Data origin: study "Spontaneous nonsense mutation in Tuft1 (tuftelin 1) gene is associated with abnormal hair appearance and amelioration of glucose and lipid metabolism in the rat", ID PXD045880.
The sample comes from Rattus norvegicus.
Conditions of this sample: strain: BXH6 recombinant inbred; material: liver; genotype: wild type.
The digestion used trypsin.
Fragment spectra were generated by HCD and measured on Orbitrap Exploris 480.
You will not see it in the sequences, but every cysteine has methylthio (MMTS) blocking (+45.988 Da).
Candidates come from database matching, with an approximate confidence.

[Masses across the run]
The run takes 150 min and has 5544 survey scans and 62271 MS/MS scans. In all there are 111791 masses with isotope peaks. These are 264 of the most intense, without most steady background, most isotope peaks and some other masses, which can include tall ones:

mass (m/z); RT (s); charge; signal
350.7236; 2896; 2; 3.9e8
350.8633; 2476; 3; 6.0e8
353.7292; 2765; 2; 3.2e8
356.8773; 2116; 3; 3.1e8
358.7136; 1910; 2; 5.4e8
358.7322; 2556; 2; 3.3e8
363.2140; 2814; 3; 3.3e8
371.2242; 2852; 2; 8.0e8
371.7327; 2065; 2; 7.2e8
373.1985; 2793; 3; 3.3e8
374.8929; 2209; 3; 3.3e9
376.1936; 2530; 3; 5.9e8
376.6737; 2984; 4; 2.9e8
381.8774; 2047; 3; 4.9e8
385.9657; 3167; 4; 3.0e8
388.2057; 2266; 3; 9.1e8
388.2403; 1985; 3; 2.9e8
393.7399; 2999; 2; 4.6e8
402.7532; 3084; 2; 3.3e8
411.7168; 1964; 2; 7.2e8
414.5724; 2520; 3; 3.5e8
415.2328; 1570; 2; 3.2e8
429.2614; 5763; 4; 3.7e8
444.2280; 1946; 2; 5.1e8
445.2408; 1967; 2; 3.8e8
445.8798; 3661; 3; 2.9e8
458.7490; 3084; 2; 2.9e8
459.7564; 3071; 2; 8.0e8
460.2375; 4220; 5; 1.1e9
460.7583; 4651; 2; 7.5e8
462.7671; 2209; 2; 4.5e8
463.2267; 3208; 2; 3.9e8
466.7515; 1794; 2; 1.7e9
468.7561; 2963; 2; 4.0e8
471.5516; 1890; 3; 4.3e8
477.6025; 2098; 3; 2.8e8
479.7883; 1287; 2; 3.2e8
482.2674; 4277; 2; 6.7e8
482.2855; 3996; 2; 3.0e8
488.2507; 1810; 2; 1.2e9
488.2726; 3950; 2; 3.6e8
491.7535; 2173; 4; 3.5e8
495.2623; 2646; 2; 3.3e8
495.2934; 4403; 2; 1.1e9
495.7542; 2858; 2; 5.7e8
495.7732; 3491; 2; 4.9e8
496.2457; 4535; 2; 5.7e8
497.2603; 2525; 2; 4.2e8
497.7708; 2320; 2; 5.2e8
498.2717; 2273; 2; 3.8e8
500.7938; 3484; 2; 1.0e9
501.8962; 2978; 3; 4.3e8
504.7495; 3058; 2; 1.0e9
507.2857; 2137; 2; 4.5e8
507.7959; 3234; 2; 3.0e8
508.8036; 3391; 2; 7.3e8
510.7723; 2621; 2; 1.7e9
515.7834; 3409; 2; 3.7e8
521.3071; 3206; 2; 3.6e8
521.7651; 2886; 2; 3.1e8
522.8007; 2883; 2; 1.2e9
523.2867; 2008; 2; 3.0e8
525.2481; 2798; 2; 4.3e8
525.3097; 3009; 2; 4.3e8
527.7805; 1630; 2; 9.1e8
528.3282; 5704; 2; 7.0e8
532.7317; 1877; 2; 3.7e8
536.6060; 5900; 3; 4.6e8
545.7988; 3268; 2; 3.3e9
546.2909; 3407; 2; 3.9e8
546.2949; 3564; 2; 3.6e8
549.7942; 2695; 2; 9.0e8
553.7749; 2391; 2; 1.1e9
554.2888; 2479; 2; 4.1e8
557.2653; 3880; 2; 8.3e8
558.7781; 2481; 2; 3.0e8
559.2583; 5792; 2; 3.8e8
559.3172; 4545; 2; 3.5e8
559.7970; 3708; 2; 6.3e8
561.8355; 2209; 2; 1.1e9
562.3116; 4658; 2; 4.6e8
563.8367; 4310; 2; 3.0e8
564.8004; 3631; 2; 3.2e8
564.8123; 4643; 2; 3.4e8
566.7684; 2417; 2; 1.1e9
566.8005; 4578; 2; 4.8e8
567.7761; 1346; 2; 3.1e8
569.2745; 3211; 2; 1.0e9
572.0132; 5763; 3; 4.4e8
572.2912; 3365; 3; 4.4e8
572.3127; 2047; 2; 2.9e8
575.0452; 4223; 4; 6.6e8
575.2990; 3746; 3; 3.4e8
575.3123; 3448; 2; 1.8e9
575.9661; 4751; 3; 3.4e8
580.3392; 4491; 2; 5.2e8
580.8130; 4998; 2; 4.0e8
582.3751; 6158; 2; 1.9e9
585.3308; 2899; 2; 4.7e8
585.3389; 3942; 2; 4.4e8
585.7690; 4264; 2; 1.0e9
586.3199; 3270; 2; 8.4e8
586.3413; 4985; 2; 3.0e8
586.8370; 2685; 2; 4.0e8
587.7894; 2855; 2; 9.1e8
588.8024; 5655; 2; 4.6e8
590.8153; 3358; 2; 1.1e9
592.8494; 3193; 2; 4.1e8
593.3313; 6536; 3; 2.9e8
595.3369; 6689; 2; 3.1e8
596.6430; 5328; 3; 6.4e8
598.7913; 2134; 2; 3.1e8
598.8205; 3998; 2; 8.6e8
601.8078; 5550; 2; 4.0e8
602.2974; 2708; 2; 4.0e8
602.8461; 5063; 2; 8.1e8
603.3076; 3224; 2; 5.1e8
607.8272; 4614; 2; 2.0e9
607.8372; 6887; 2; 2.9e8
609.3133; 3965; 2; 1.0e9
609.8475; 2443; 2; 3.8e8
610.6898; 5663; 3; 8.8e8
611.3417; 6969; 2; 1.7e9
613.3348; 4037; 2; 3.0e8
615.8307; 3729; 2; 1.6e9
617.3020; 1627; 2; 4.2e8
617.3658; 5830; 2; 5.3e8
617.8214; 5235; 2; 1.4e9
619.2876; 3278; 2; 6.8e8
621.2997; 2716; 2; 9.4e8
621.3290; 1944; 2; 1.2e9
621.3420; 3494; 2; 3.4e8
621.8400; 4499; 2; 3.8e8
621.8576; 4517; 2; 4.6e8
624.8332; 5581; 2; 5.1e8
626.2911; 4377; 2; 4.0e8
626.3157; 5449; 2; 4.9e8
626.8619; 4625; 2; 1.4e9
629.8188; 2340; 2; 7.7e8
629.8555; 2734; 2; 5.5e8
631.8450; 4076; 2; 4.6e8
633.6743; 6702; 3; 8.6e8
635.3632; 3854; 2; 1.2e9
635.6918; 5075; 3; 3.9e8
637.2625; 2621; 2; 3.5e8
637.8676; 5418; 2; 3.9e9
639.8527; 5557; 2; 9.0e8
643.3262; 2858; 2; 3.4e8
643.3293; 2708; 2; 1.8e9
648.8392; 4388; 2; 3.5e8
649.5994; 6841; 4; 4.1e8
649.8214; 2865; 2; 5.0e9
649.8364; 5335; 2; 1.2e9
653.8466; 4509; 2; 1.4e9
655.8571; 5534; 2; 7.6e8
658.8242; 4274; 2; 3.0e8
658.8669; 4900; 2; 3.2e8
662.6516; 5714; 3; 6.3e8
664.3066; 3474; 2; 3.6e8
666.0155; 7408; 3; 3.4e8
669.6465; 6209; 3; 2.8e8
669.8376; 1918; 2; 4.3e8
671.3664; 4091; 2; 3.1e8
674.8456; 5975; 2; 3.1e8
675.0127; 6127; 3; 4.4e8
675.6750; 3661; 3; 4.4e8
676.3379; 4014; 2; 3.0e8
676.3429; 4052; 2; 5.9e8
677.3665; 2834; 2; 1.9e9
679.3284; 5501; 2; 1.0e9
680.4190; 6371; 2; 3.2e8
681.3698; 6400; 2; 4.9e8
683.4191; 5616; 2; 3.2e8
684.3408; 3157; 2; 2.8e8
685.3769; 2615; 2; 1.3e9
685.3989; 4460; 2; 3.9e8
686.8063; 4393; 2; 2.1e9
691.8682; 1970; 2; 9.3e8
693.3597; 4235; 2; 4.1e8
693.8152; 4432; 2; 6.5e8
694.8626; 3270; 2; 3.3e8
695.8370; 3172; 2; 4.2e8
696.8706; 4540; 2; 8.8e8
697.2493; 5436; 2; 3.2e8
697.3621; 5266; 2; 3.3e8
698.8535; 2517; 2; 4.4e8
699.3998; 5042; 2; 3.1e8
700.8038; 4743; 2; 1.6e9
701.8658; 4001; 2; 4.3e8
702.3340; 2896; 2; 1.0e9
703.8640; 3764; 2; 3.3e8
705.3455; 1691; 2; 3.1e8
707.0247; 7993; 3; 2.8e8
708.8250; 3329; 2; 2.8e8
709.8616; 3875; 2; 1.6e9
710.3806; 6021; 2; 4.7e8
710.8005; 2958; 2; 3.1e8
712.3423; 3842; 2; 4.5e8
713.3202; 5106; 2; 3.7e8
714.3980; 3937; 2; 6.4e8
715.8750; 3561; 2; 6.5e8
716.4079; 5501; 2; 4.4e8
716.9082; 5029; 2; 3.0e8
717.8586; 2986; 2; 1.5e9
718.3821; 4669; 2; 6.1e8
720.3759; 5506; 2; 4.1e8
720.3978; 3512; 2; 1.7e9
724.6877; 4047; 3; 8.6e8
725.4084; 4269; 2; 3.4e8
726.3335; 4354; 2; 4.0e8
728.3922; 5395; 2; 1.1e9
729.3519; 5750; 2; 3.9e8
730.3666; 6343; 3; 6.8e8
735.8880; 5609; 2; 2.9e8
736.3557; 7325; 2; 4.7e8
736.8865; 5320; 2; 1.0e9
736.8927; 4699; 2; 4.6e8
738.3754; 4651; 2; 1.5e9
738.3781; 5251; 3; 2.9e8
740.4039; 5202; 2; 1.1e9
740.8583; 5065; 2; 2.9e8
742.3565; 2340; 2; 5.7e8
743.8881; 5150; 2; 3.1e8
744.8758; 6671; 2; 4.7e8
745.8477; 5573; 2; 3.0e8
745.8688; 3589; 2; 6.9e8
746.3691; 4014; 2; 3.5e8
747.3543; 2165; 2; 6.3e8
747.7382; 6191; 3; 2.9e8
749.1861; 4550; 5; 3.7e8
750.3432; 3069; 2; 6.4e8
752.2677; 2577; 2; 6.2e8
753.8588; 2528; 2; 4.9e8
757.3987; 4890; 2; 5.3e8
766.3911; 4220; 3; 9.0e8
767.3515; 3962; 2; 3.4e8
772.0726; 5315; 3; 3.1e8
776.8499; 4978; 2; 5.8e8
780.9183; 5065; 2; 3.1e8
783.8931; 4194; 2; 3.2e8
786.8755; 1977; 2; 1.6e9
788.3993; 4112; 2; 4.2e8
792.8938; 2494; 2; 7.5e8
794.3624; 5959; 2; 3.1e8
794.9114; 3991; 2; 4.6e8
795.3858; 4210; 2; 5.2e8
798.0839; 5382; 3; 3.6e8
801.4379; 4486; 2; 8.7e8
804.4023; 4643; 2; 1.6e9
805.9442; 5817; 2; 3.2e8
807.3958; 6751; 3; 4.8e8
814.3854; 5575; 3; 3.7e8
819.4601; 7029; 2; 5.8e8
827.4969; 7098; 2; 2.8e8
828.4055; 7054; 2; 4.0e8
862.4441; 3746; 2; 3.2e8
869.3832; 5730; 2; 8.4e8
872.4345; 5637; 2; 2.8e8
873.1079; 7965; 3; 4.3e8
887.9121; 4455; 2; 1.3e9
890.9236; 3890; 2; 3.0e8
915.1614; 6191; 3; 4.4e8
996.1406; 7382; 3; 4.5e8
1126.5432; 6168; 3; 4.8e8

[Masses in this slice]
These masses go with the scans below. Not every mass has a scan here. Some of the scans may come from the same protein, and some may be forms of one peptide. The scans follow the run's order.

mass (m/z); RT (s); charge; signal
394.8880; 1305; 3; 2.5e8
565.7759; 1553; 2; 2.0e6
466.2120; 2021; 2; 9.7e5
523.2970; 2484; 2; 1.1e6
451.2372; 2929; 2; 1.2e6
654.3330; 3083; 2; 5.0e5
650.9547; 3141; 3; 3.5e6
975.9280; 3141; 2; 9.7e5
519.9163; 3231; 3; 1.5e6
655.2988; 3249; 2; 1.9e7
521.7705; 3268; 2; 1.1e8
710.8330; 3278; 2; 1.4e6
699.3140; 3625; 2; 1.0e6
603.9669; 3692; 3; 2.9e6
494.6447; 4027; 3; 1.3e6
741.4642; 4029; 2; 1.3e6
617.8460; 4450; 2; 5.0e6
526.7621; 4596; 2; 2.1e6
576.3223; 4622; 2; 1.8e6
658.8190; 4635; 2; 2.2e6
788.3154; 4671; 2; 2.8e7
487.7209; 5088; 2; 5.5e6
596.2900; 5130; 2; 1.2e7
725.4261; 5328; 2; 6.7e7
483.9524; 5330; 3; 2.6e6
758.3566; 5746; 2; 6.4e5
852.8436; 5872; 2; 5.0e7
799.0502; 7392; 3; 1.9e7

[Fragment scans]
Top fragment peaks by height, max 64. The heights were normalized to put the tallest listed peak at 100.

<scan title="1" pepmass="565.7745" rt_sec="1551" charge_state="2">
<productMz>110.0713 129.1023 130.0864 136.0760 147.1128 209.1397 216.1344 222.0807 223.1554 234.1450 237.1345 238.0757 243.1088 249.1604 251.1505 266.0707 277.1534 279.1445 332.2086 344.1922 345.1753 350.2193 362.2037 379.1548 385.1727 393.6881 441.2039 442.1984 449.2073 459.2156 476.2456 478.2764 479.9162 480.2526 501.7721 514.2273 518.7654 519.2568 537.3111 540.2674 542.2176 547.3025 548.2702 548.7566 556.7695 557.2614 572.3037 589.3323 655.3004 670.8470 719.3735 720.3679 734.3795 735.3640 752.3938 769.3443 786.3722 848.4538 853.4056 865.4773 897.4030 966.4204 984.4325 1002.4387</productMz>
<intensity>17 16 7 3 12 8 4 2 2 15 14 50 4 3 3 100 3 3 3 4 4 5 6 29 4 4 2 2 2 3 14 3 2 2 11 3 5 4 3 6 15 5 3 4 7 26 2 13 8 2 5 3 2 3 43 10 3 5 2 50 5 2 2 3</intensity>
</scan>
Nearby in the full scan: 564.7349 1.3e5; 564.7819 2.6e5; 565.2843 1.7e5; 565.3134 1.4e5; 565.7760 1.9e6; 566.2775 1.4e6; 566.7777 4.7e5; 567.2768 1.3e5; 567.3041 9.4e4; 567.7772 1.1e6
Fragment annotation: 147.1128 is y1+ +K | 234.1450 is y2+ +S | 1002.4387 is y10+ | 897.4030 is b9+ | 449.2073 is b9++ | 984.4325 is b10+ +S | 129.1023 is y1-H2O+ | 130.0864 is y1-NH3+ | 966.4204 is b10-H2O+ | 216.1344 is a2+ | 556.7695 is precursor-H2O++ | 557.2614 is precursor-NH3++
Candidate peptides: {"KDGVCGPPPSK": "50%"}

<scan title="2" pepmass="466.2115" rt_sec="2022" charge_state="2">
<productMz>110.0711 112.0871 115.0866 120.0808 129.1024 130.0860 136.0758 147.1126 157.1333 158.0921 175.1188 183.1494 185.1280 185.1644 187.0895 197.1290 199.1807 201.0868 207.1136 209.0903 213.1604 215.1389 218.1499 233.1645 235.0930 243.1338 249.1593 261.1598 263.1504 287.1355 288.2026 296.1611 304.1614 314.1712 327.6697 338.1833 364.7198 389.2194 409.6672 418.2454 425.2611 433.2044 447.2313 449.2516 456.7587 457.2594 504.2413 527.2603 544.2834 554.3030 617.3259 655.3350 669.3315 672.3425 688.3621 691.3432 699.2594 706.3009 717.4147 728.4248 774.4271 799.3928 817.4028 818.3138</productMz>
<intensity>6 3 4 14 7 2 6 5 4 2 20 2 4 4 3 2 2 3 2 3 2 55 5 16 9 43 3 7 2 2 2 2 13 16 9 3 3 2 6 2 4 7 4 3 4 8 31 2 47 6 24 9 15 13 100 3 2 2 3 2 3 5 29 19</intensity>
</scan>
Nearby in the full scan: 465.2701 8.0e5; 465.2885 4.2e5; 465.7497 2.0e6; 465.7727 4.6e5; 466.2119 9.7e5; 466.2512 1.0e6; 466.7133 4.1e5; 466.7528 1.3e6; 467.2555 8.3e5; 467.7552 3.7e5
Fragment annotation: 175.1188 is y1+ +R | 288.2026 is y2+ +L | 425.2611 is y3+ +H | 554.3030 is y4+ +E | 669.3315 is y5+ +D | 409.6672 is y6++ +C | 158.0921 is y1-NH3+ | 235.0930 is a2+ | 110.0711 is immonium H | 112.0871 is immonium R-NH3
Candidate peptides: {"LCDEHLR": "90%"}
Probably co-isolated: FLQPGSQR (2+), giving 261.1598 is b2+ | 389.2194 is b3+ | 447.2313 is y4+ | 544.2834 is y5+ | 672.3425 is y6+

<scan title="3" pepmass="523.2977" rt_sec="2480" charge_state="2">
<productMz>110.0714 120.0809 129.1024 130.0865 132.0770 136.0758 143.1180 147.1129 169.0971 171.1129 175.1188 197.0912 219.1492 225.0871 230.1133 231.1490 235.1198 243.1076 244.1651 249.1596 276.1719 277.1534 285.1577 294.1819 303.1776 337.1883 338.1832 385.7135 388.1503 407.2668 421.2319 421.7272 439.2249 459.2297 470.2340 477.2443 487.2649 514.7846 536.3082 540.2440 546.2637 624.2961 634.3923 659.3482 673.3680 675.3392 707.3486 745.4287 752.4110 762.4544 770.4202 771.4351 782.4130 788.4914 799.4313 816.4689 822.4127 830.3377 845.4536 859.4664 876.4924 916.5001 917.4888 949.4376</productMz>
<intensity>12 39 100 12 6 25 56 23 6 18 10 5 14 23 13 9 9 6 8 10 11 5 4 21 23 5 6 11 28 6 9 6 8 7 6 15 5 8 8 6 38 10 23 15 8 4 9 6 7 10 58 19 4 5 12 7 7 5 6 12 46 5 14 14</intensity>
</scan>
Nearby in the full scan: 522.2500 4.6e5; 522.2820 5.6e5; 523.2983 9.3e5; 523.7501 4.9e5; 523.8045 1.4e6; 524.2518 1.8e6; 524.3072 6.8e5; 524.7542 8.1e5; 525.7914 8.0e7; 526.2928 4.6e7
Fragment annotation: 147.1129 is y1+ +K | 294.1819 is y2+ +F | 536.3082 is y4+ +LE | 673.3680 is y5+ +H | 337.1883 is y5++ | 770.4202 is y6+ +P | 385.7135 is y6++ | 917.4888 is y7+ +F | 276.1719 is b2+ +KF | 752.4110 is b6+ | 129.1024 is y1-H2O+ | 130.0865 is y1-NH3+ | 277.1534 is y2-NH3+ | 514.7846 is precursor-NH3++ | 477.2443 is internal PHLE | 110.0714 is immonium H | 120.0809 is immonium F
Candidate peptides: {"KFPHLEFK": "99%"}

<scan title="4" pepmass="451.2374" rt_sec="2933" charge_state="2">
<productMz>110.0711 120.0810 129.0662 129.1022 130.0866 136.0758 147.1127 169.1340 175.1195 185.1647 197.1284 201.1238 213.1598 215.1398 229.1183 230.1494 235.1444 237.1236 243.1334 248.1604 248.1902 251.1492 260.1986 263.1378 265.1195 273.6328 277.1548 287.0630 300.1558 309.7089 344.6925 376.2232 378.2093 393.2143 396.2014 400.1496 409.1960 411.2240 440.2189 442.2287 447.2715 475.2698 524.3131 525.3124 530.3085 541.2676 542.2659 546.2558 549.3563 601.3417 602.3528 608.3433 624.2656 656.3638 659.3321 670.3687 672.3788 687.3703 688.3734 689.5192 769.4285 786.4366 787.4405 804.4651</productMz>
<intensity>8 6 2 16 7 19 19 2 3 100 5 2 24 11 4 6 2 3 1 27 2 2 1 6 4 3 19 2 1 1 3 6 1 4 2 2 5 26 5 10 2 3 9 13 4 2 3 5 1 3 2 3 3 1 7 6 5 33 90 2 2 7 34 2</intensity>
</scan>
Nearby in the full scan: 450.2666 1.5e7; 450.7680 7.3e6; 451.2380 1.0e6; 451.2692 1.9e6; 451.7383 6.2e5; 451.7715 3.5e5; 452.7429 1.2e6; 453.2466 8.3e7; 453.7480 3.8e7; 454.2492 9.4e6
Fragment annotation: 147.1127 is y1+ +K | 260.1986 is y2+ +L | 409.1960 is y3+ +C | 546.2558 is y4+ +H | 273.6328 is y4++ | 659.3321 is y5+ +L | 243.1334 is b2+ +EI | 129.1022 is y1-H2O+ | 130.0866 is y1-NH3+ | 265.1195 is y4-NH3++ | 378.2093 is y6-NH3++ | 475.2698 is b4-H2O+ | 624.2656 is b5-H2O+ | 215.1398 is a2+ | 442.2287 is precursor-H2O++ | 110.0711 is immonium H
Candidate peptides: {"EILHCLK": "90%"}

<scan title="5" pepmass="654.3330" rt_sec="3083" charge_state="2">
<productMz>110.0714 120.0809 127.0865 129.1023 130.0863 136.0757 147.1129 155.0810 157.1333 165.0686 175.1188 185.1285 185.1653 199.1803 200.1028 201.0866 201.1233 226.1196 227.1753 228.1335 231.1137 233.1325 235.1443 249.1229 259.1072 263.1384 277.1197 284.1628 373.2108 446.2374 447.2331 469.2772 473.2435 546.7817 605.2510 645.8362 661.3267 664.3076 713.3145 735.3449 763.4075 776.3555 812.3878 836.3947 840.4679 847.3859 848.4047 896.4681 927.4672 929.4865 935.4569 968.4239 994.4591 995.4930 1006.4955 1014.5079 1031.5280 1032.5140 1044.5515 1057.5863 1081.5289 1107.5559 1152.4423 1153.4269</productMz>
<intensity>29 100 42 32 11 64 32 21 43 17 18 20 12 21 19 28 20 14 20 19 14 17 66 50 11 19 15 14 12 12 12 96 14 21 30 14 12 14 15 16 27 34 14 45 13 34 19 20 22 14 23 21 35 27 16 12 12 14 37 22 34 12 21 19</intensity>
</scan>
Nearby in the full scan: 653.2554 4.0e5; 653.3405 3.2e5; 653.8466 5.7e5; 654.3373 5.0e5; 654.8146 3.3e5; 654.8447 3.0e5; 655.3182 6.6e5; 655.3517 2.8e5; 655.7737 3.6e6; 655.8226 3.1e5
Fragment annotation: 175.1188 is y1+ +R | 446.2374 is y4+ +PSS | 664.3076 is y6+ +SM | 735.3449 is y7+ +A | 836.3947 is y8+ +T | 935.4569 is y9+ +V | 1006.4955 is y10+ +A | 373.2108 is b4+ | 284.1628 is b3-H2O+
Candidate peptides: {"TSLAVTASMPSSR": "90%"}

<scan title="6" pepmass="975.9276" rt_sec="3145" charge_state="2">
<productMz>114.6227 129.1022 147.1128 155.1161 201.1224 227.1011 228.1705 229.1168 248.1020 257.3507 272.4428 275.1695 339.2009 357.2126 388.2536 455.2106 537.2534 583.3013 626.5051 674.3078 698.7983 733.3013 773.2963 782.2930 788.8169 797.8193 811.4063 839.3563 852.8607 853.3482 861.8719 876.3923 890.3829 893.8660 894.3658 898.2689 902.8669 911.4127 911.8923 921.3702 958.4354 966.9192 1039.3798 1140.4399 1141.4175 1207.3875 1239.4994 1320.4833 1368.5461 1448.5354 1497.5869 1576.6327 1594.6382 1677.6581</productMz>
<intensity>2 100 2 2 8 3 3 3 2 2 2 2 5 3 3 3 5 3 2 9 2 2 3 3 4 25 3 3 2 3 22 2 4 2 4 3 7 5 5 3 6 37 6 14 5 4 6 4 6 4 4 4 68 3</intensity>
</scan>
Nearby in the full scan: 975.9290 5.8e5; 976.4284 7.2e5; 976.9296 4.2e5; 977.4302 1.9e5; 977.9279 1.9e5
Fragment annotation: 147.1128 is y1+ +K | 275.1695 is y2+ +Q | 388.2536 is y3+ +L | 537.2534 is y4+ +C | 674.3078 is y5+ +H | 890.3829 is y7+ +SE | 1039.3798 is y8+ +C | 1140.4399 is y9+ +T | 1239.4994 is y10+ +V | 1368.5461 is y11+ +E | 1497.5869 is y12+ +E | 1594.6382 is y13+ +P | 797.8193 is y13++ | 861.8719 is y14++ +K | 911.4127 is y15++ +V | 229.1168 is b2+ +EV | 357.2126 is b3+ +K | 583.3013 is b5+ +PE | 811.4063 is b7+ +EV | 782.2930 is b13++ | 902.8669 is b15++ +LQ | 129.1022 is y1-H2O+ | 1576.6327 is y13-H2O+ | 788.8169 is y13-H2O++ | 852.8607 is y14-H2O++ | 853.3482 is y14-NH3++ | 339.2009 is b3-H2O+ | 698.7983 is b12-H2O++ | 773.2963 is b13-H2O++ | 893.8660 is b15-H2O++ | 894.3658 is b15-NH3++ | 201.1224 is a2+ | 966.9192 is precursor-H2O++ | 227.1011 is internal PE | 228.1705 is internal VK | 455.2106 is internal PEEV
Candidate peptides: {"EVKPEEVTCSEHCLQK": "99%"}

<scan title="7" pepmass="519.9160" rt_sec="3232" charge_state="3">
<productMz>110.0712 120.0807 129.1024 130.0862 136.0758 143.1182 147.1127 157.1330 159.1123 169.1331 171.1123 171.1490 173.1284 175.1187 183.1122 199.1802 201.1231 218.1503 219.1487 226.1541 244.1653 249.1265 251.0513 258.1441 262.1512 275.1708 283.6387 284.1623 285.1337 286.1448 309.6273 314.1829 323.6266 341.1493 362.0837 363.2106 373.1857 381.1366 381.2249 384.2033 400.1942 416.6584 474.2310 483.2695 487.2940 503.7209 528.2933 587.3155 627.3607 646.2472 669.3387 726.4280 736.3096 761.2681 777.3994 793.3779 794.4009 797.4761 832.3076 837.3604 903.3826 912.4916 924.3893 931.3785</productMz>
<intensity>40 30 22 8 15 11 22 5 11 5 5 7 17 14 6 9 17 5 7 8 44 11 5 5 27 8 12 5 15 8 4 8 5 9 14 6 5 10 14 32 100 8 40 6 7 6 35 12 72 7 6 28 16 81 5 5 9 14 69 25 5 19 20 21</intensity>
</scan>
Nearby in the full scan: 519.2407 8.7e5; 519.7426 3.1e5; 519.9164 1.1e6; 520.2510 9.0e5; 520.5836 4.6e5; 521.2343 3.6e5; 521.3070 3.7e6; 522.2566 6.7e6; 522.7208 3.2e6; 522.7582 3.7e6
Fragment annotation: 147.1127 is y1+ +K | 244.1653 is y2+ +P | 381.2249 is y3+ +H | 528.2933 is y4+ +F | 627.3607 is y5+ +V | 314.1829 is y5++ | 726.4280 is y6+ +V | 797.4761 is y7+ +A | 912.4916 is y8+ +D | 400.1942 is b3+ +REN | 249.1265 is b4++ +P | 646.2472 is b5+ +C | 323.6266 is b5++ | 761.2681 is b6+ +D | 381.1366 is b6++ | 832.3076 is b7+ +A | 416.6584 is b7++ | 931.3785 is b8+ +V | 129.1024 is y1-H2O+ | 130.0862 is y1-NH3+ | 226.1541 is y2-H2O+ | 903.3826 is a8+ | 143.1182 is internal AV-CO | 171.1123 is internal AV | 285.1337 is internal FH | 362.0837 is internal PCD | 384.2033 is internal VFH | 483.2695 is internal VVFH | 110.0712 is immonium H | 120.0807 is immonium F
Candidate peptides: {"RENPCDAVVFHPK": "99%"}

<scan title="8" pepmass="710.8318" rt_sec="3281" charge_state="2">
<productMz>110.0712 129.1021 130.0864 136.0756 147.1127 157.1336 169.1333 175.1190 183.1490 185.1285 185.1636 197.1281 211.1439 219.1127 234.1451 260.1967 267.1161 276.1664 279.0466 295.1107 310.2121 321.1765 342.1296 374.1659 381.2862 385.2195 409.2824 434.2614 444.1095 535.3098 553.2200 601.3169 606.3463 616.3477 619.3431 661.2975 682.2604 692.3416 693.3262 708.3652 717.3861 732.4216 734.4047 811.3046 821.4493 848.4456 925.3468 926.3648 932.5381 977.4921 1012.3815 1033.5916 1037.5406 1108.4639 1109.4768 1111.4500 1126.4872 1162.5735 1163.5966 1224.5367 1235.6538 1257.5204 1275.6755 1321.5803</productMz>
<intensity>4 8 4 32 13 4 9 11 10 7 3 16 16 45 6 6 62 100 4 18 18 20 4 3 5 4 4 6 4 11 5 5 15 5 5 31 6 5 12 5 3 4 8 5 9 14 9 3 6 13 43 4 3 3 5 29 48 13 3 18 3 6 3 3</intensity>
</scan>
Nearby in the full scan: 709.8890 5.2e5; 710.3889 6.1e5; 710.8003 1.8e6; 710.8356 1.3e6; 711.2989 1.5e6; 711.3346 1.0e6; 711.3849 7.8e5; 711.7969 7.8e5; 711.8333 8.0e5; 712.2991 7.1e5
Fragment annotation: 175.1190 is y1+ +R | 276.1664 is y2+ +T | 553.2200 is y4+ +CQ | 682.2604 is y5+ +E | 811.3046 is y6+ +E | 925.3468 is y7+ +N | 1012.3815 is y8+ +S | 1111.4500 is y9+ +V | 1224.5367 is y10+ +L | 1321.5803 is y11+ +P | 661.2975 is y11++ | 197.1281 is b2+ +VP | 310.2121 is b3+ +L | 409.2824 is b4+ +V | 169.1333 is a2+ | 381.2862 is a4+
Candidate peptides: {"VPLVSNEECQTR": "99%"}
Probably co-isolated: YMCENQATISSK (2+), giving 147.1127 is y1+ | 234.1451 is y2+ | 295.1107 is b2+ | 321.1765 is y3+ | 434.2614 is y4+ | 444.1095 is b3+ | 535.3098 is y5+ | 606.3463 is y6+ | 734.4047 is y7+ | 848.4456 is y8+ | 977.4921 is y9+ | 1126.4872 is y10+ | 1257.5204 is y11+

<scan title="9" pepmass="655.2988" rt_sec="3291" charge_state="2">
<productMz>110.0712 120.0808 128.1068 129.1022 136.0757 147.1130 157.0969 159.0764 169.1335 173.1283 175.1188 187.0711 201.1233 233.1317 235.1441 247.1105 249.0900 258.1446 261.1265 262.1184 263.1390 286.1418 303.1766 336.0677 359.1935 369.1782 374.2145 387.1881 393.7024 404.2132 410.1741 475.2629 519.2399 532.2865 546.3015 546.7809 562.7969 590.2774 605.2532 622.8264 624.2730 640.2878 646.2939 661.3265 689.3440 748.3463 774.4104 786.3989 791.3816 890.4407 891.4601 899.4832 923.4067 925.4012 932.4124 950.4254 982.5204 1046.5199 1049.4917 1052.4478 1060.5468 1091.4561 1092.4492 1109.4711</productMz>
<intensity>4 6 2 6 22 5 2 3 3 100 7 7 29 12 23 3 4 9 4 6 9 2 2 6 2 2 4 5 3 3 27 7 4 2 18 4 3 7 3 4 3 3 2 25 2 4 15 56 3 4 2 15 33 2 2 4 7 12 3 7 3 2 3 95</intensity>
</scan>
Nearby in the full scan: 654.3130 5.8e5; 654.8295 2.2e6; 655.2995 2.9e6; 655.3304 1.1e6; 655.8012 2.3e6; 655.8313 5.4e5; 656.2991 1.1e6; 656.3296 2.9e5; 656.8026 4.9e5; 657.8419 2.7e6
Fragment annotation: 175.1188 is y1+ +R | 303.1766 is y2+ +Q | 374.2145 is y3+ +A | 475.2629 is y4+ +T | 546.3015 is y5+ +A | 661.3265 is y6+ +D | 774.4104 is y7+ +L | 923.4067 is y8+ +C | 1052.4478 is y9+ +E | 1109.4711 is y10+ +G | 201.1233 is b2+ +TV | 258.1446 is b3+ +G | 387.1881 is b4+ +E | 1091.4561 is y10-H2O+ | 1092.4492 is y10-NH3+ | 369.1782 is b4-H2O+ | 173.1283 is a2+ | 359.1935 is a4+ | 646.2939 is precursor-H2O++ | 129.1022 is internal VG-CO | 157.0969 is internal VG | 159.0764 is internal GE-CO | 187.0711 is internal GE | 286.1418 is internal VGE | 336.0677 is internal GEC
Candidate peptides: {"TVGECLDATAQR": "99%"}

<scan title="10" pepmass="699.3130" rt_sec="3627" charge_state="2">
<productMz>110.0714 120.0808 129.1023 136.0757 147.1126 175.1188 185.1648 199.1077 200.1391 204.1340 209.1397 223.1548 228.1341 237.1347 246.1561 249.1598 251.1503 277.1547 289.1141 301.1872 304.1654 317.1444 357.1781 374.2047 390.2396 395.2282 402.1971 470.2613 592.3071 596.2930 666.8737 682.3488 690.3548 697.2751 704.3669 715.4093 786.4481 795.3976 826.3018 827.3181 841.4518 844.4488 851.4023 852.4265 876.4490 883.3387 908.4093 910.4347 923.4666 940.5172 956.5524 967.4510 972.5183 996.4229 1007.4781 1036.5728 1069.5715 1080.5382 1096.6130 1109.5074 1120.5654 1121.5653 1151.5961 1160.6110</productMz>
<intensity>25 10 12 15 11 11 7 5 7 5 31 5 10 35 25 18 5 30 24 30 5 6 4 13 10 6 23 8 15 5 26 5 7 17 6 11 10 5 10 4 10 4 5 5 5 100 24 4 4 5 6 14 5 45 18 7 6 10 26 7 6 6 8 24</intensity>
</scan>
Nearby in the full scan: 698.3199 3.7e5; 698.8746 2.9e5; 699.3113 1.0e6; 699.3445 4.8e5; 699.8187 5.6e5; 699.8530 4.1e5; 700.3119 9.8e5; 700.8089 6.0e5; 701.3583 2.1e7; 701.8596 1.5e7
Fragment annotation: 175.1188 is y1+ +R | 697.2751 is y6+ | 883.3387 is y8+ +GE | 996.4229 is y9+ +L | 1109.5074 is y10+ +L | 289.1141 is b3+ +SSN | 402.1971 is b4+ +L | 374.2047 is a4+
Candidate peptides: {"SSNLLGECSSAQR": "99%"}
Probably co-isolated: LYIVGGSDPYGQK (2+), giving 147.1126 is y1+ | 277.1547 is b2+ | 390.2396 is b3+ | 592.3071 is y5+ | 908.4093 is y9+ | 1007.4781 is y10+ | 1120.5654 is y11+

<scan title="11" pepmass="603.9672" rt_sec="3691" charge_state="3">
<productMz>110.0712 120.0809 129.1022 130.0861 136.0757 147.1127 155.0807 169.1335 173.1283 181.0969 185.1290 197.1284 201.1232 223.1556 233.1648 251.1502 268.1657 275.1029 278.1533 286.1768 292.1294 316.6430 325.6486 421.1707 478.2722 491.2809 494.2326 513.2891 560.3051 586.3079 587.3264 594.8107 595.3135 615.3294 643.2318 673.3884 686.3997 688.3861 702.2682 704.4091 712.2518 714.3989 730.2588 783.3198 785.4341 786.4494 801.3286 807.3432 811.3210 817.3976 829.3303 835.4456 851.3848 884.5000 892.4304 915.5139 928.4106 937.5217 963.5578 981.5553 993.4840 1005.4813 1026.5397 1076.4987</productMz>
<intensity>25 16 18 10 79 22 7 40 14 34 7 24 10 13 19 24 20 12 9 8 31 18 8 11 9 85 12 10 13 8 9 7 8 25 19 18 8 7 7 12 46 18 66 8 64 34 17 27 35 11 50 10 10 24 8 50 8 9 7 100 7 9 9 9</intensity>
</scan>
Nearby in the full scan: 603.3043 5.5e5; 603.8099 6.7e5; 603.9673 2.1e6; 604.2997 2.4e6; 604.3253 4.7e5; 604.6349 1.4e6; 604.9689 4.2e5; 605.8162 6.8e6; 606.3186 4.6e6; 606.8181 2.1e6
Fragment annotation: 147.1127 is y1+ +K | 278.1533 is y2+ +M | 478.2722 is y4+ +TV | 615.3294 is y5+ +H | 714.3989 is y6+ +V | 785.4341 is y7+ +A | 884.5000 is y8+ +V | 981.5553 is y9+ +P | 491.2809 is y9++ | 251.1502 is b2+ +HL | 494.2326 is b5+ +EGG | 643.2318 is b6+ +C | 730.2588 is b7+ +S | 829.3303 is b8+ +V | 129.1022 is y1-H2O+ | 130.0861 is y1-NH3+ | 712.2518 is b7-H2O+ | 811.3210 is b8-H2O+ | 223.1556 is a2+ | 702.2682 is a7+ | 169.1335 is internal VP-CO | 173.1283 is internal TV-CO | 197.1284 is internal VP | 201.1232 is internal TV | 268.1657 is internal PVA | 110.0712 is immonium H
Candidate peptides: {"HLEGGCSVPVAVHTVMK": "99%"}

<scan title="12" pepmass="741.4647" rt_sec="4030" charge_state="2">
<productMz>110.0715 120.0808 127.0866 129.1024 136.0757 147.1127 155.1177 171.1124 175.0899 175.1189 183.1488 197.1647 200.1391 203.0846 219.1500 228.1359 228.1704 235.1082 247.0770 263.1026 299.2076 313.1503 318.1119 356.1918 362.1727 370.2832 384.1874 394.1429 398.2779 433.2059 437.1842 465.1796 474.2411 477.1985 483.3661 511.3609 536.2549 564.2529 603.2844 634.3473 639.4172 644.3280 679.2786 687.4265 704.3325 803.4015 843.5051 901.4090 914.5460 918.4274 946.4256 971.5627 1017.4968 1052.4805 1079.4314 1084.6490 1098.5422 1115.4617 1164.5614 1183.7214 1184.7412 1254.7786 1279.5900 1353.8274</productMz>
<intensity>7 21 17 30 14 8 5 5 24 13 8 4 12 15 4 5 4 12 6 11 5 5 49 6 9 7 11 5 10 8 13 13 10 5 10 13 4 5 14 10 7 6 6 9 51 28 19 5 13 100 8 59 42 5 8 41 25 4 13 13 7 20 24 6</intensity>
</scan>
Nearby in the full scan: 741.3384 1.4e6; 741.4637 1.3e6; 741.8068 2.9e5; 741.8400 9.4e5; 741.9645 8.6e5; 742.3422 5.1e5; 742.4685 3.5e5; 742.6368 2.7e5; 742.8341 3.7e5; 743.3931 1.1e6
Fragment annotation: 175.1189 is y1+ +R | 687.4265 is y7+ | 843.5051 is y9+ +GV | 914.5460 is y10+ +A | 971.5627 is y11+ +G | 1084.6490 is y12+ +I | 1183.7214 is y13+ +V | 1353.8274 is y15+ +VA | 228.1704 is b2+ +KV | 299.2076 is b3+ +A | 398.2779 is b4+ +V | 511.3609 is b5+ +I | 639.4172 is b7+ +GA | 370.2832 is a4+ | 483.3661 is a5+ | 228.1359 is internal AGV
Candidate peptides: {"KVAVIGAGVSGLAAIR": "99%"}
Probably co-isolated: AMDFVDVTENNAR (2+), giving 203.0846 is b2+ | 318.1119 is b3+ | 465.1796 is b4+ | 474.2411 is y4+ | 564.2529 is b5+ | 603.2844 is y5+ | 679.2786 is b6+ | 704.3325 is y6+ | 803.4015 is y7+ | 918.4274 is y8+ | 1017.4968 is y9+ | 1164.5614 is y10+ | 1279.5900 is y11+

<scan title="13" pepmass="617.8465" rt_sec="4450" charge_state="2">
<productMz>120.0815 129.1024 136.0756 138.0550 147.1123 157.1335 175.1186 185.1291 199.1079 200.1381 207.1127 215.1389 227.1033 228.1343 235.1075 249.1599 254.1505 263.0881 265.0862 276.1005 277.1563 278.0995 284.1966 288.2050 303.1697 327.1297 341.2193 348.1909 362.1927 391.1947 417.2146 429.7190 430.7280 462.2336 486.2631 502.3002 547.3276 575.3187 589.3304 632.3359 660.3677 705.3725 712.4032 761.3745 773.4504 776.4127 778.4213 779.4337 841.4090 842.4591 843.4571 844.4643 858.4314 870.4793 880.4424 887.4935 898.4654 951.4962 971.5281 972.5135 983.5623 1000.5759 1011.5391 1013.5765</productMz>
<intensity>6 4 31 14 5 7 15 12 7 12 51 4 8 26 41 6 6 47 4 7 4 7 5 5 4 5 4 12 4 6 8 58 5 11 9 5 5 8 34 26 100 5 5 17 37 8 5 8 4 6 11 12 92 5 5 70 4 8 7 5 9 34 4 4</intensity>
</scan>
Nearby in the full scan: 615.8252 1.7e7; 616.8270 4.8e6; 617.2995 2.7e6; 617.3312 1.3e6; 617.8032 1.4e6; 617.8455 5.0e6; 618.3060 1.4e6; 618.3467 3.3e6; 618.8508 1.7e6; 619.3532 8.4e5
Fragment annotation: 175.1186 is y1+ +R | 502.3002 is y4+ +EVV | 589.3304 is y5+ +S | 660.3677 is y6+ +A | 773.4504 is y7+ +I | 887.4935 is y8+ +N | 1000.5759 is y9+ +L | 235.1075 is b2+ +AY | 348.1909 is b3+ +L | 462.2336 is b4+ +N | 575.3187 is b5+ +I | 207.1127 is a2+ | 157.1335 is internal IA-CO | 185.1291 is internal IA | 200.1381 is internal LN-CO | 228.1343 is internal LN | 249.1599 is internal YL-CO | 277.1563 is internal YL | 341.2193 is internal LNI | 391.1947 is internal YLN | 136.0756 is immonium Y
Candidate peptides: {"AYLNIASEVVR": "99%"}

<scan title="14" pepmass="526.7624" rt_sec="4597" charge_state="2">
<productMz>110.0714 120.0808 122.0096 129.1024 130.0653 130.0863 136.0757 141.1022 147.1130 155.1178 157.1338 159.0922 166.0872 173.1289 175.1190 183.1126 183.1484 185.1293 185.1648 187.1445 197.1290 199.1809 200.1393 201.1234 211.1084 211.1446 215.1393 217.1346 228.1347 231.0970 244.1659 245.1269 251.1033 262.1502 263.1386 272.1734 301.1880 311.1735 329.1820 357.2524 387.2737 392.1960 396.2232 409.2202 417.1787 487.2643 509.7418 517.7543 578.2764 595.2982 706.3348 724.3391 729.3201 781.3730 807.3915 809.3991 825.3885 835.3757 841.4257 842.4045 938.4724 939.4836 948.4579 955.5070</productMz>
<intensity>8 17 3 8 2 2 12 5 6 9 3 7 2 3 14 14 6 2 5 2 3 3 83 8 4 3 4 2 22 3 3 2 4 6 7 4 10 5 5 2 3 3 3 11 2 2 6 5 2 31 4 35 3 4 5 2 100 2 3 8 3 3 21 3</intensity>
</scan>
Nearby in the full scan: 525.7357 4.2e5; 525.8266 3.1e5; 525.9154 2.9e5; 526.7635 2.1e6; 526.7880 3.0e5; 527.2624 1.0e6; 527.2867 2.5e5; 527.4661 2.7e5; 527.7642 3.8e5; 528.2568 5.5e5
Fragment annotation: 175.1190 is y1+ +R | 262.1502 is y2+ +S | 409.2202 is y3+ +F | 595.2982 is y4+ +W | 724.3391 is y5+ +E | 825.3885 is y6+ +T | 938.4724 is y7+ +L | 228.1347 is b2+ +NL | 329.1820 is b3+ +T | 245.1269 is y2-NH3+ | 392.1960 is y3-NH3+ | 578.2764 is y4-NH3+ | 706.3348 is y5-H2O+ | 211.1084 is b2-NH3+ | 311.1735 is b3-H2O+ | 200.1393 is a2+ | 301.1880 is a3+ | 517.7543 is precursor-H2O++ | 187.1445 is internal LT-CO | 197.1290 is internal LT-H2O | 215.1393 is internal LT | 231.0970 is internal TE | 417.1787 is internal TEW | 120.0808 is immonium F | 159.0922 is immonium W | 939.4836 is y7+ M+1
Candidate peptides: {"NLTEWFSR": "99%"}

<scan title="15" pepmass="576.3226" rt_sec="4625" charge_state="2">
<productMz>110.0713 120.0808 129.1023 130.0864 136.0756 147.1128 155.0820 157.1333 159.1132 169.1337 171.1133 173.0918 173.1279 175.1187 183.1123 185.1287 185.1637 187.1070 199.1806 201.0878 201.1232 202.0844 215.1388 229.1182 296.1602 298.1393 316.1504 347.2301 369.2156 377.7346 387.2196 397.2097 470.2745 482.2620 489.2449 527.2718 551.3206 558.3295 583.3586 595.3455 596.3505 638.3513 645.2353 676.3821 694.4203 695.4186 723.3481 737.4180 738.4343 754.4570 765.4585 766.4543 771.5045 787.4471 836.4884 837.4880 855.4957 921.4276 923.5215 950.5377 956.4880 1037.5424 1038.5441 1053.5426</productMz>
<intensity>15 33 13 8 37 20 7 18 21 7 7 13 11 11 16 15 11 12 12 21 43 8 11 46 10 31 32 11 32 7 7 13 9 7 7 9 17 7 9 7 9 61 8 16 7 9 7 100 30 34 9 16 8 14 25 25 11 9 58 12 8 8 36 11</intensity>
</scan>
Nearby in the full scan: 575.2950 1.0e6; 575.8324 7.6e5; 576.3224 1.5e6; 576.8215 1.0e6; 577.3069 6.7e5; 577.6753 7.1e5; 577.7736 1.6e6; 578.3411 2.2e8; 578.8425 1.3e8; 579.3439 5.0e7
Fragment annotation: 147.1128 is y1+ +K | 347.2301 is y3+ +SL | 551.3206 is y5+ +GF | 638.3513 is y6+ +S | 737.4180 is y7+ +V | 369.2156 is y7++ | 836.4884 is y8+ +V | 923.5215 is y9+ +S | 1038.5441 is y10+ +D | 229.1182 is b2+ +LD | 316.1504 is b3+ +S | 129.1023 is y1-H2O+ | 130.0864 is y1-NH3+ | 298.1393 is b3-H2O+ | 397.2097 is b4-H2O+ | 201.1232 is a2+ | 159.1132 is internal SV-CO | 187.1070 is internal SV | 120.0808 is immonium F | 837.4880 is y8+ M+1
Candidate peptides: {"LDSVVSGFSLK": "99%"}
Probably co-isolated: LSYGFLTPPR (2+), giving 175.1187 is y1+ | 470.2745 is y4+ | 583.3586 is y5+ | 787.4471 is y7+ | 1037.5424 is y9+

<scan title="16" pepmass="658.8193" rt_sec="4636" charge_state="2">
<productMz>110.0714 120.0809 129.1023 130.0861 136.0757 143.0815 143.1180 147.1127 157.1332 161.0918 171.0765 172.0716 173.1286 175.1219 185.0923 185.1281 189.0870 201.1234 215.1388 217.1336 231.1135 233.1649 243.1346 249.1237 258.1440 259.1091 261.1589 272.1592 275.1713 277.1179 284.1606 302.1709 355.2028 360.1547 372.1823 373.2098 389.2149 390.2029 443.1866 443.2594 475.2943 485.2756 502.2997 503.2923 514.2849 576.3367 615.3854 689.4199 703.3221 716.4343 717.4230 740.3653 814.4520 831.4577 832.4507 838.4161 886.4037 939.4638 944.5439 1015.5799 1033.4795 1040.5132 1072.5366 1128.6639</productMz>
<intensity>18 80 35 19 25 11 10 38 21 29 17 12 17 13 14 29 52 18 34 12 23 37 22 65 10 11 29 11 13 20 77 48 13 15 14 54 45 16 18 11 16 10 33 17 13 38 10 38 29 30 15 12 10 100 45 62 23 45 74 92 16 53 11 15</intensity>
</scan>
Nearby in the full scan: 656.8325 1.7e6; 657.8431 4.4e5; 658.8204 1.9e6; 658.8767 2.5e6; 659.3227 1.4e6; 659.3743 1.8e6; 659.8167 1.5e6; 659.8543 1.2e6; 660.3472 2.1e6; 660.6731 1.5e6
Fragment annotation: 147.1127 is y1+ +K | 576.3367 is y6+ | 689.4199 is y7+ +L | 838.4161 is y8+ +C | 939.4638 is y9+ +T | 1040.5132 is y10+ +T | 277.1179 is b2+ +EF | 129.1023 is y1-H2O+ | 130.0861 is y1-NH3+ | 259.1091 is b2-H2O+ | 360.1547 is b3-H2O+ | 249.1237 is a2+ | 120.0809 is immonium F
Candidate peptides: {"EFTTCLTTAGVK": "99%"}
Probably co-isolated: TSIAIDTIINQK (2+), giving 189.0870 is b2+ | 275.1713 is y2+ | 302.1709 is b3+ | 373.2098 is b4+ | 389.2149 is y3+ | 502.2997 is y4+ | 615.3854 is y5+ | 716.4343 is y6+ | 831.4577 is y7+ | 944.5439 is y8+ | 1015.5799 is y9+ | 1128.6639 is y10+

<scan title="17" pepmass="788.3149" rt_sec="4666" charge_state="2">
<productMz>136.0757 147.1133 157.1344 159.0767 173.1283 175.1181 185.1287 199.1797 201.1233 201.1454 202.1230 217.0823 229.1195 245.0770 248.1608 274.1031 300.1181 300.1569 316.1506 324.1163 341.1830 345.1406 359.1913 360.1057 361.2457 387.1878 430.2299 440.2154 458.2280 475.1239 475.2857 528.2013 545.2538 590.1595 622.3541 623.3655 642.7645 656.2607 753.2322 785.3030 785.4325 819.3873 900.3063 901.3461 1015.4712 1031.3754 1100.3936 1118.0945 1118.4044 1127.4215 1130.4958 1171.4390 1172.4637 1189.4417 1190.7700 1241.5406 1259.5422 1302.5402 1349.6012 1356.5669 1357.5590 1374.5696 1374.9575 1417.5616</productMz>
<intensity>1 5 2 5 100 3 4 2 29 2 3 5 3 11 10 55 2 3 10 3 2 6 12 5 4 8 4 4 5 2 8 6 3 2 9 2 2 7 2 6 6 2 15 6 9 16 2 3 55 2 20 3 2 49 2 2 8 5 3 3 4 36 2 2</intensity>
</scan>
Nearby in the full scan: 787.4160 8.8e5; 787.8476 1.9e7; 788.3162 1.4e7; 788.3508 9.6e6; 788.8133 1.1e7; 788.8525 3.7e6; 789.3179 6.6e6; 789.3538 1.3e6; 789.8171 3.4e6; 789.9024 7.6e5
Fragment annotation: 175.1181 is y1+ +R | 324.1163 is y2+ +C | 528.2013 is y4+ +GF | 656.2607 is y5+ +Q | 785.3030 is y6+ +E | 1031.3754 is y8+ +MD | 1118.4044 is y9+ +S | 1189.4417 is y10+ +A | 1302.5402 is y11+ +I | 1417.5616 is y12+ +D | 159.0767 is b2+ +TG | 274.1031 is b3+ +D | 387.1878 is b4+ +I | 458.2280 is b5+ +A | 545.2538 is b6+ +S | 1100.3936 is y9-H2O+ | 1171.4390 is y10-H2O+ | 642.7645 is y11-H2O++ | 440.2154 is b5-H2O+ | 359.1913 is a4+ | 430.2299 is a5+ | 300.1569 is internal DIA
Candidate peptides: {"TGDIASMDEQGFCR": "99%"}
Probably co-isolated: SIDEDDDYFNLTK (2+), giving 147.1133 is y1+ | 201.1233 is b2+ | 248.1608 is y2+ | 316.1506 is b3+ | 361.2457 is y3+ | 475.2857 is y4+ | 622.3541 is y5+ | 1015.4712 is y8+ | 1130.4958 is y9+ | 1259.5422 is y10+ | 1374.5696 is y11+

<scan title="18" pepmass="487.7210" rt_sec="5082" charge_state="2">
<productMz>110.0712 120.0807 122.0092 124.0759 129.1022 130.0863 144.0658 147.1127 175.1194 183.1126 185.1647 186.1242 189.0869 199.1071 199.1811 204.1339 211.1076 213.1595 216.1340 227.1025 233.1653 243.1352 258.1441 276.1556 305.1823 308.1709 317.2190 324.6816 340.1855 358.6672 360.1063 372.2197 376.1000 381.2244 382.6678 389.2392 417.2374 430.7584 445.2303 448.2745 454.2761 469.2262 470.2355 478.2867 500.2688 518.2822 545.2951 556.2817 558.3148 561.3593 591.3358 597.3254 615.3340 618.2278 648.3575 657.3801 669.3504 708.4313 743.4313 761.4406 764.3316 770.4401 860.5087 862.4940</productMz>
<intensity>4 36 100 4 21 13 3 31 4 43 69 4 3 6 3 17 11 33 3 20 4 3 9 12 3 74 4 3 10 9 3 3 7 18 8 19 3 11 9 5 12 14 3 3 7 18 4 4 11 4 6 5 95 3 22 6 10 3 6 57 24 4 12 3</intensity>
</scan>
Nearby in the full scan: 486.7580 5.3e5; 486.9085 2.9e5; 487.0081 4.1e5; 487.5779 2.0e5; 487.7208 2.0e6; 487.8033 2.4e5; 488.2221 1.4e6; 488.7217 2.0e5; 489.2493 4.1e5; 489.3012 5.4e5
Fragment annotation: 147.1127 is y1+ +K | 276.1556 is y2+ +E | 389.2392 is y3+ +L | 518.2822 is y4+ +E | 615.3340 is y5+ +P | 308.1709 is y5++ | 764.3316 is y6+ +C | 382.6678 is y6++ | 211.1076 is b2+ +(-17.03)-QV | 360.1063 is b3+ +C | 129.1022 is y1-H2O+ | 130.0863 is y1-NH3+ | 258.1441 is y2-H2O+ | 500.2688 is y4-H2O+ | 597.3254 is y5-H2O+ | 183.1126 is a2+ | 340.1855 is internal PEL | 376.1000 is internal CPE | 469.2262 is internal PELE
Candidate peptides: {"(-17.03)-QVCPELEK": "99%"}

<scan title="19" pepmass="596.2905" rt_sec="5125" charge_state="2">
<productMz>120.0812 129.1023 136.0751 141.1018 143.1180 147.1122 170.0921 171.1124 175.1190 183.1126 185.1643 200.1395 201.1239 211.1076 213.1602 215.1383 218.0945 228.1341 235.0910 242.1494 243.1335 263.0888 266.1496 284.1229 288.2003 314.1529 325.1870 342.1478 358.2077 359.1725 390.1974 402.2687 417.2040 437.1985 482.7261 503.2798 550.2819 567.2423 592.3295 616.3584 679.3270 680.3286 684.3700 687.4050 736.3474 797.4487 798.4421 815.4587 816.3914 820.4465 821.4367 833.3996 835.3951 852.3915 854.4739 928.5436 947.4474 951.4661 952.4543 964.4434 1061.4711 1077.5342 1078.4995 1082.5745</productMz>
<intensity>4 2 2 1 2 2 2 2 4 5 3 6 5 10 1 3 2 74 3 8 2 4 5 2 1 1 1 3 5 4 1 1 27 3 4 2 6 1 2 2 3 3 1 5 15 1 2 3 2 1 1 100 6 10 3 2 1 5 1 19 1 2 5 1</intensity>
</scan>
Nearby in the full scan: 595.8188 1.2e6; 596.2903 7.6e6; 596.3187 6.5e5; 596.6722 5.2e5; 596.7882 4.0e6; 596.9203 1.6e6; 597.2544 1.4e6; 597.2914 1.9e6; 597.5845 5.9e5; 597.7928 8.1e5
Fragment annotation: 175.1190 is y1+ +R | 288.2003 is y2+ +I | 437.1985 is y3+ +C | 550.2819 is y4+ +L | 679.3270 is y5+ +E | 736.3474 is y6+ +G | 833.3996 is y7+ +P | 417.2040 is y7++ | 964.4434 is y8+ +M | 482.7261 is y8++ | 1078.4995 is y9+ +N | 228.1341 is b2+ +LN | 359.1725 is b3+ +M | 1061.4711 is y9-NH3+ | 211.1076 is b2-NH3+ | 342.1478 is b3-NH3+ | 200.1395 is a2+ | 215.1383 is internal EL-CO | 235.0910 is internal LC-CO | 243.1335 is internal EL | 263.0888 is internal LC | 284.1229 is internal PGE
Candidate peptides: {"LNMPGELCIR": "99%"}

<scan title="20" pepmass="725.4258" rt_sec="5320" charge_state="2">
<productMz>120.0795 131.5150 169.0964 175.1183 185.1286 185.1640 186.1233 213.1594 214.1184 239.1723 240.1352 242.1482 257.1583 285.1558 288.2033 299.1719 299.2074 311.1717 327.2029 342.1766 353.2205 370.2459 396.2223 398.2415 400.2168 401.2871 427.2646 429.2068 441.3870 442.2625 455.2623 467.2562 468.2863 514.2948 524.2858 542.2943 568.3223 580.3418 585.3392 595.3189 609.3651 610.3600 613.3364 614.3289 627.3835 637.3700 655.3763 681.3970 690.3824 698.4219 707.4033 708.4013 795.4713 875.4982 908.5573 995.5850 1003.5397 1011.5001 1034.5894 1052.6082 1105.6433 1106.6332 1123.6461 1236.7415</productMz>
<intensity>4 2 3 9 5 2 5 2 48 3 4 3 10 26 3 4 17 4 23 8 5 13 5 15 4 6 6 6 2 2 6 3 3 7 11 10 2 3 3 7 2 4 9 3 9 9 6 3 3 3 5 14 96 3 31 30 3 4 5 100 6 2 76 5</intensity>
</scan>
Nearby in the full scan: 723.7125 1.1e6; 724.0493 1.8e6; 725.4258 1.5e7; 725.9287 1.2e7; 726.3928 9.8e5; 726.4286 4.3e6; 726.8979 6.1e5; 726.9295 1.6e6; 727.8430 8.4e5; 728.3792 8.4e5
Fragment annotation: 175.1183 is y1+ +R | 288.2033 is y2+ +I | 401.2871 is y3+ +L | 627.3835 is y5+ +PE | 795.4713 is y7+ +AP | 908.5573 is y8+ +L | 995.5850 is y9+ +S | 1052.6082 is y10+ +G | 1123.6461 is y11+ +A | 1236.7415 is y12+ +I | 214.1184 is b3+ +GGV | 327.2029 is b4+ +I | 398.2415 is b5+ +A | 455.2623 is b6+ +G | 542.2943 is b7+ +S | 655.3763 is b8+ +L | 609.3651 is y5-H2O+ | 610.3600 is y5-NH3+ | 707.4033 is y6-NH3+ | 1034.5894 is y10-H2O+ | 1105.6433 is y11-H2O+ | 524.2858 is b7-H2O+ | 637.3700 is b8-H2O+ | 708.4013 is b9-H2O+ | 186.1233 is a3+ | 299.2074 is a4+ | 370.2459 is a5+ | 427.2646 is a6+ | 514.2948 is a7+ | 169.0964 is internal AP | 185.1286 is internal IA | 185.1640 is internal VI-CO | 213.1594 is internal VI | 242.1482 is internal IAG
Candidate peptides: {"GGVIAGSLAPPELIR": "99%"}

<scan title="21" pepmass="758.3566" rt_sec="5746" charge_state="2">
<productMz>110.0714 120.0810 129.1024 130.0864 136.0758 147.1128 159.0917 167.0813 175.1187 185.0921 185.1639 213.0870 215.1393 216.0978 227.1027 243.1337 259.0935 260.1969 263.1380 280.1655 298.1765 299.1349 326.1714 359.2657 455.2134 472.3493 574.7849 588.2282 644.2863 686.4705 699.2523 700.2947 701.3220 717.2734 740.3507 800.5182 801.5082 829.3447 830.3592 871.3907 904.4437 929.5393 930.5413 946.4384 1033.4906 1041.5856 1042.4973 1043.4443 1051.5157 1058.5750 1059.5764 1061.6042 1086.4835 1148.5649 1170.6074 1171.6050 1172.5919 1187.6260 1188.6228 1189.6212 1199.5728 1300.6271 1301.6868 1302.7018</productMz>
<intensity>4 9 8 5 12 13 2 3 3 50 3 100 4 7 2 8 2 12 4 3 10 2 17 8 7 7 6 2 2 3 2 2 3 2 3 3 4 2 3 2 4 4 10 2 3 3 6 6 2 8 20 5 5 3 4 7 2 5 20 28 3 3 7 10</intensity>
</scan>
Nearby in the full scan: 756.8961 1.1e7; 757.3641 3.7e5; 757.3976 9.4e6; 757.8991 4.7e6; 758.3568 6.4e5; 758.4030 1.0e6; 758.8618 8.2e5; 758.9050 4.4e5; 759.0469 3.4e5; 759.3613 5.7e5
Fragment annotation: 147.1128 is y1+ +K | 740.3507 is y6+ | 871.3907 is y7+ +M | 1086.4835 is y9+ +SQ | 1199.5728 is y10+ +L | 216.0978 is b2+ +SQ | 129.1024 is y1-H2O+ | 130.0864 is y1-NH3+ | 299.1349 is b3-H2O+
Candidate peptides: {"SQTLSQMTVMLCK": "90%"}

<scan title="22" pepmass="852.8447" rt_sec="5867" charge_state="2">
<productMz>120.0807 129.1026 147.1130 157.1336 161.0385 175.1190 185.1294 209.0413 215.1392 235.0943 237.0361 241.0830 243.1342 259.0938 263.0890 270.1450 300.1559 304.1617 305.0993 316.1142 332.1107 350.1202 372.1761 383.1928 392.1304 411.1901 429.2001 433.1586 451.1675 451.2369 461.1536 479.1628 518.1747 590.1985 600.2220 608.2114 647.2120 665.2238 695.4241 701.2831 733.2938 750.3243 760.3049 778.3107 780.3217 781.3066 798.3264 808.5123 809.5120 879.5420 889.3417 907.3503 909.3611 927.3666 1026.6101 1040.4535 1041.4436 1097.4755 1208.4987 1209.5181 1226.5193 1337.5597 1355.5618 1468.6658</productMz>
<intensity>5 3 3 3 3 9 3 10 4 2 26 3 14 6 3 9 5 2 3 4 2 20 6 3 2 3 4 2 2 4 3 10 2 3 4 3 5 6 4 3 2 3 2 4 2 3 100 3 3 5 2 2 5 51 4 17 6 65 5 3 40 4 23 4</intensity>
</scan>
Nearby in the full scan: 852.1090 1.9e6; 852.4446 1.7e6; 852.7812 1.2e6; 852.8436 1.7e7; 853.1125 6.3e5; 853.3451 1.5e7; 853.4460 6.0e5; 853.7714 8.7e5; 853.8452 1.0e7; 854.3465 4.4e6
Fragment annotation: 175.1190 is y1+ +R | 304.1617 is y2+ +E | 600.2220 is y4+ +CF | 798.3264 is y6+ +PT | 927.3666 is y7+ +E | 1040.4535 is y8+ +L | 1097.4755 is y9+ +G | 1226.5193 is y10+ +E | 1355.5618 is y11+ +E | 237.0361 is b2+ +SC | 350.1202 is b3+ +L | 479.1628 is b4+ +E | 608.2114 is b5+ +E | 665.2238 is b6+ +G | 778.3107 is b7+ +L | 907.3503 is b8+ +E | 780.3217 is y6-H2O+ | 781.3066 is y6-NH3+ | 909.3611 is y7-H2O+ | 1208.4987 is y10-H2O+ | 1337.5597 is y11-H2O+ | 332.1107 is b3-H2O+ | 461.1536 is b4-H2O+ | 590.1985 is b5-H2O+ | 647.2120 is b6-H2O+ | 760.3049 is b7-H2O+ | 889.3417 is b8-H2O+ | 209.0413 is a2+ | 451.1675 is a4+ | 215.1392 is internal LE-CO | 235.0943 is internal CL-CO | 241.0830 is internal EE-H2O | 243.1342 is internal LE | 259.0938 is internal EE | 263.0890 is internal CL | 300.1559 is internal EGL | 316.1142 is internal EEG | 372.1761 is internal LEE | 392.1304 is internal CLE | 429.2001 is internal LEEG | 120.0807 is immonium F
Candidate peptides: {"SCLEEGLEPTCFER": "99%"}

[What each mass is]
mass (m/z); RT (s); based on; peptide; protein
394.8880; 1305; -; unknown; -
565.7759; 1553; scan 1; KDGVCGPPPSK (uncertain); Nsun2, if the peptide is right
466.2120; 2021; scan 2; LCDEHLR; Prox1
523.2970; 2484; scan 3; KFPHLEFK; Hmbs
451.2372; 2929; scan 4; EILHCLK; Nsun2
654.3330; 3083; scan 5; TSLAVTASMPSSR; Nup210
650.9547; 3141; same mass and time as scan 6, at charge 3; EVKPEEVTCSEHCLQK; Timm9
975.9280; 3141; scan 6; EVKPEEVTCSEHCLQK; Timm9
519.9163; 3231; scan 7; RENPCDAVVFHPK; Hmbs
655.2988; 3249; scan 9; TVGECLDATAQR; Acsf2
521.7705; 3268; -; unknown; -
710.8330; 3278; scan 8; VPLVSNEECQTR; F11
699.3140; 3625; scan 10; SSNLLGECSSAQR; Nup210
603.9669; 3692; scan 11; HLEGGCSVPVAVHTVMK; Hmbs
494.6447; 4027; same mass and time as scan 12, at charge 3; KVAVIGAGVSGLAAIR; Fmo3
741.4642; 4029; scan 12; KVAVIGAGVSGLAAIR; Fmo3
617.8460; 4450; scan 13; AYLNIASEVVR; Nubpl
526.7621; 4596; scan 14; NLTEWFSR; Nlrx1
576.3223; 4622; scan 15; LDSVVSGFSLK; F11
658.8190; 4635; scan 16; EFTTCLTTAGVK; Fam114a2
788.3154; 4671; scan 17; TGDIASMDEQGFCR; Acsf2
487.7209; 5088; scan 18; (-17.03)-QVCPELEK; Acsf2
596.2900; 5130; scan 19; LNMPGELCIR; Acsf2
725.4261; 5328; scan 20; GGVIAGSLAPPELIR; Acsf2
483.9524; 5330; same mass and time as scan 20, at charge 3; GGVIAGSLAPPELIR; Acsf2
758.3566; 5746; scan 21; SQTLSQMTVMLCK; Fam114a2
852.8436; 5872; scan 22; SCLEEGLEPTCFER; Fmo3
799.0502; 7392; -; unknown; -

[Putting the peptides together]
- Scans 3, 7 and 11: 3 peptides of Porphobilinogen deaminase (Hmbs, P19356). These scans cover residues 116-128, 157-164 and 256-272 of its 361 residues.
- Scans 5 and 10: 2 peptides of Nuclear pore membrane glycoprotein 210 (Nup210, P11654). These scans cover residues 1585-1597 and 1663-1675 of its 1886 residues.
- Scans 8 and 15: 2 peptides of Coagulation factor XI (F11, A0A0G2K4I9). These scans cover residues 181-191 and 502-513 of its 590 residues.
- Scans 9, 17, 18, 19 and 20: 5 peptides of Medium-chain acyl-CoA ligase ACSF2, mitochondrial (Acsf2, Q499N5). These scans cover residues 73-84, 192-199, 379-393, 455-464 and 491-504 of its 615 residues.
- Scans 12 and 22: 2 peptides of Flavin-containing monooxygenase 3 (Fmo3, Q9EQ76). These scans cover residues 4-33 of its 531 residues.
- Scans 16 and 21: 2 peptides of Family with sequence similarity 114, member A2 (Fam114a2, A0ABK0LAK6). These scans cover residues 412-424 and 432-443 of its 499 residues.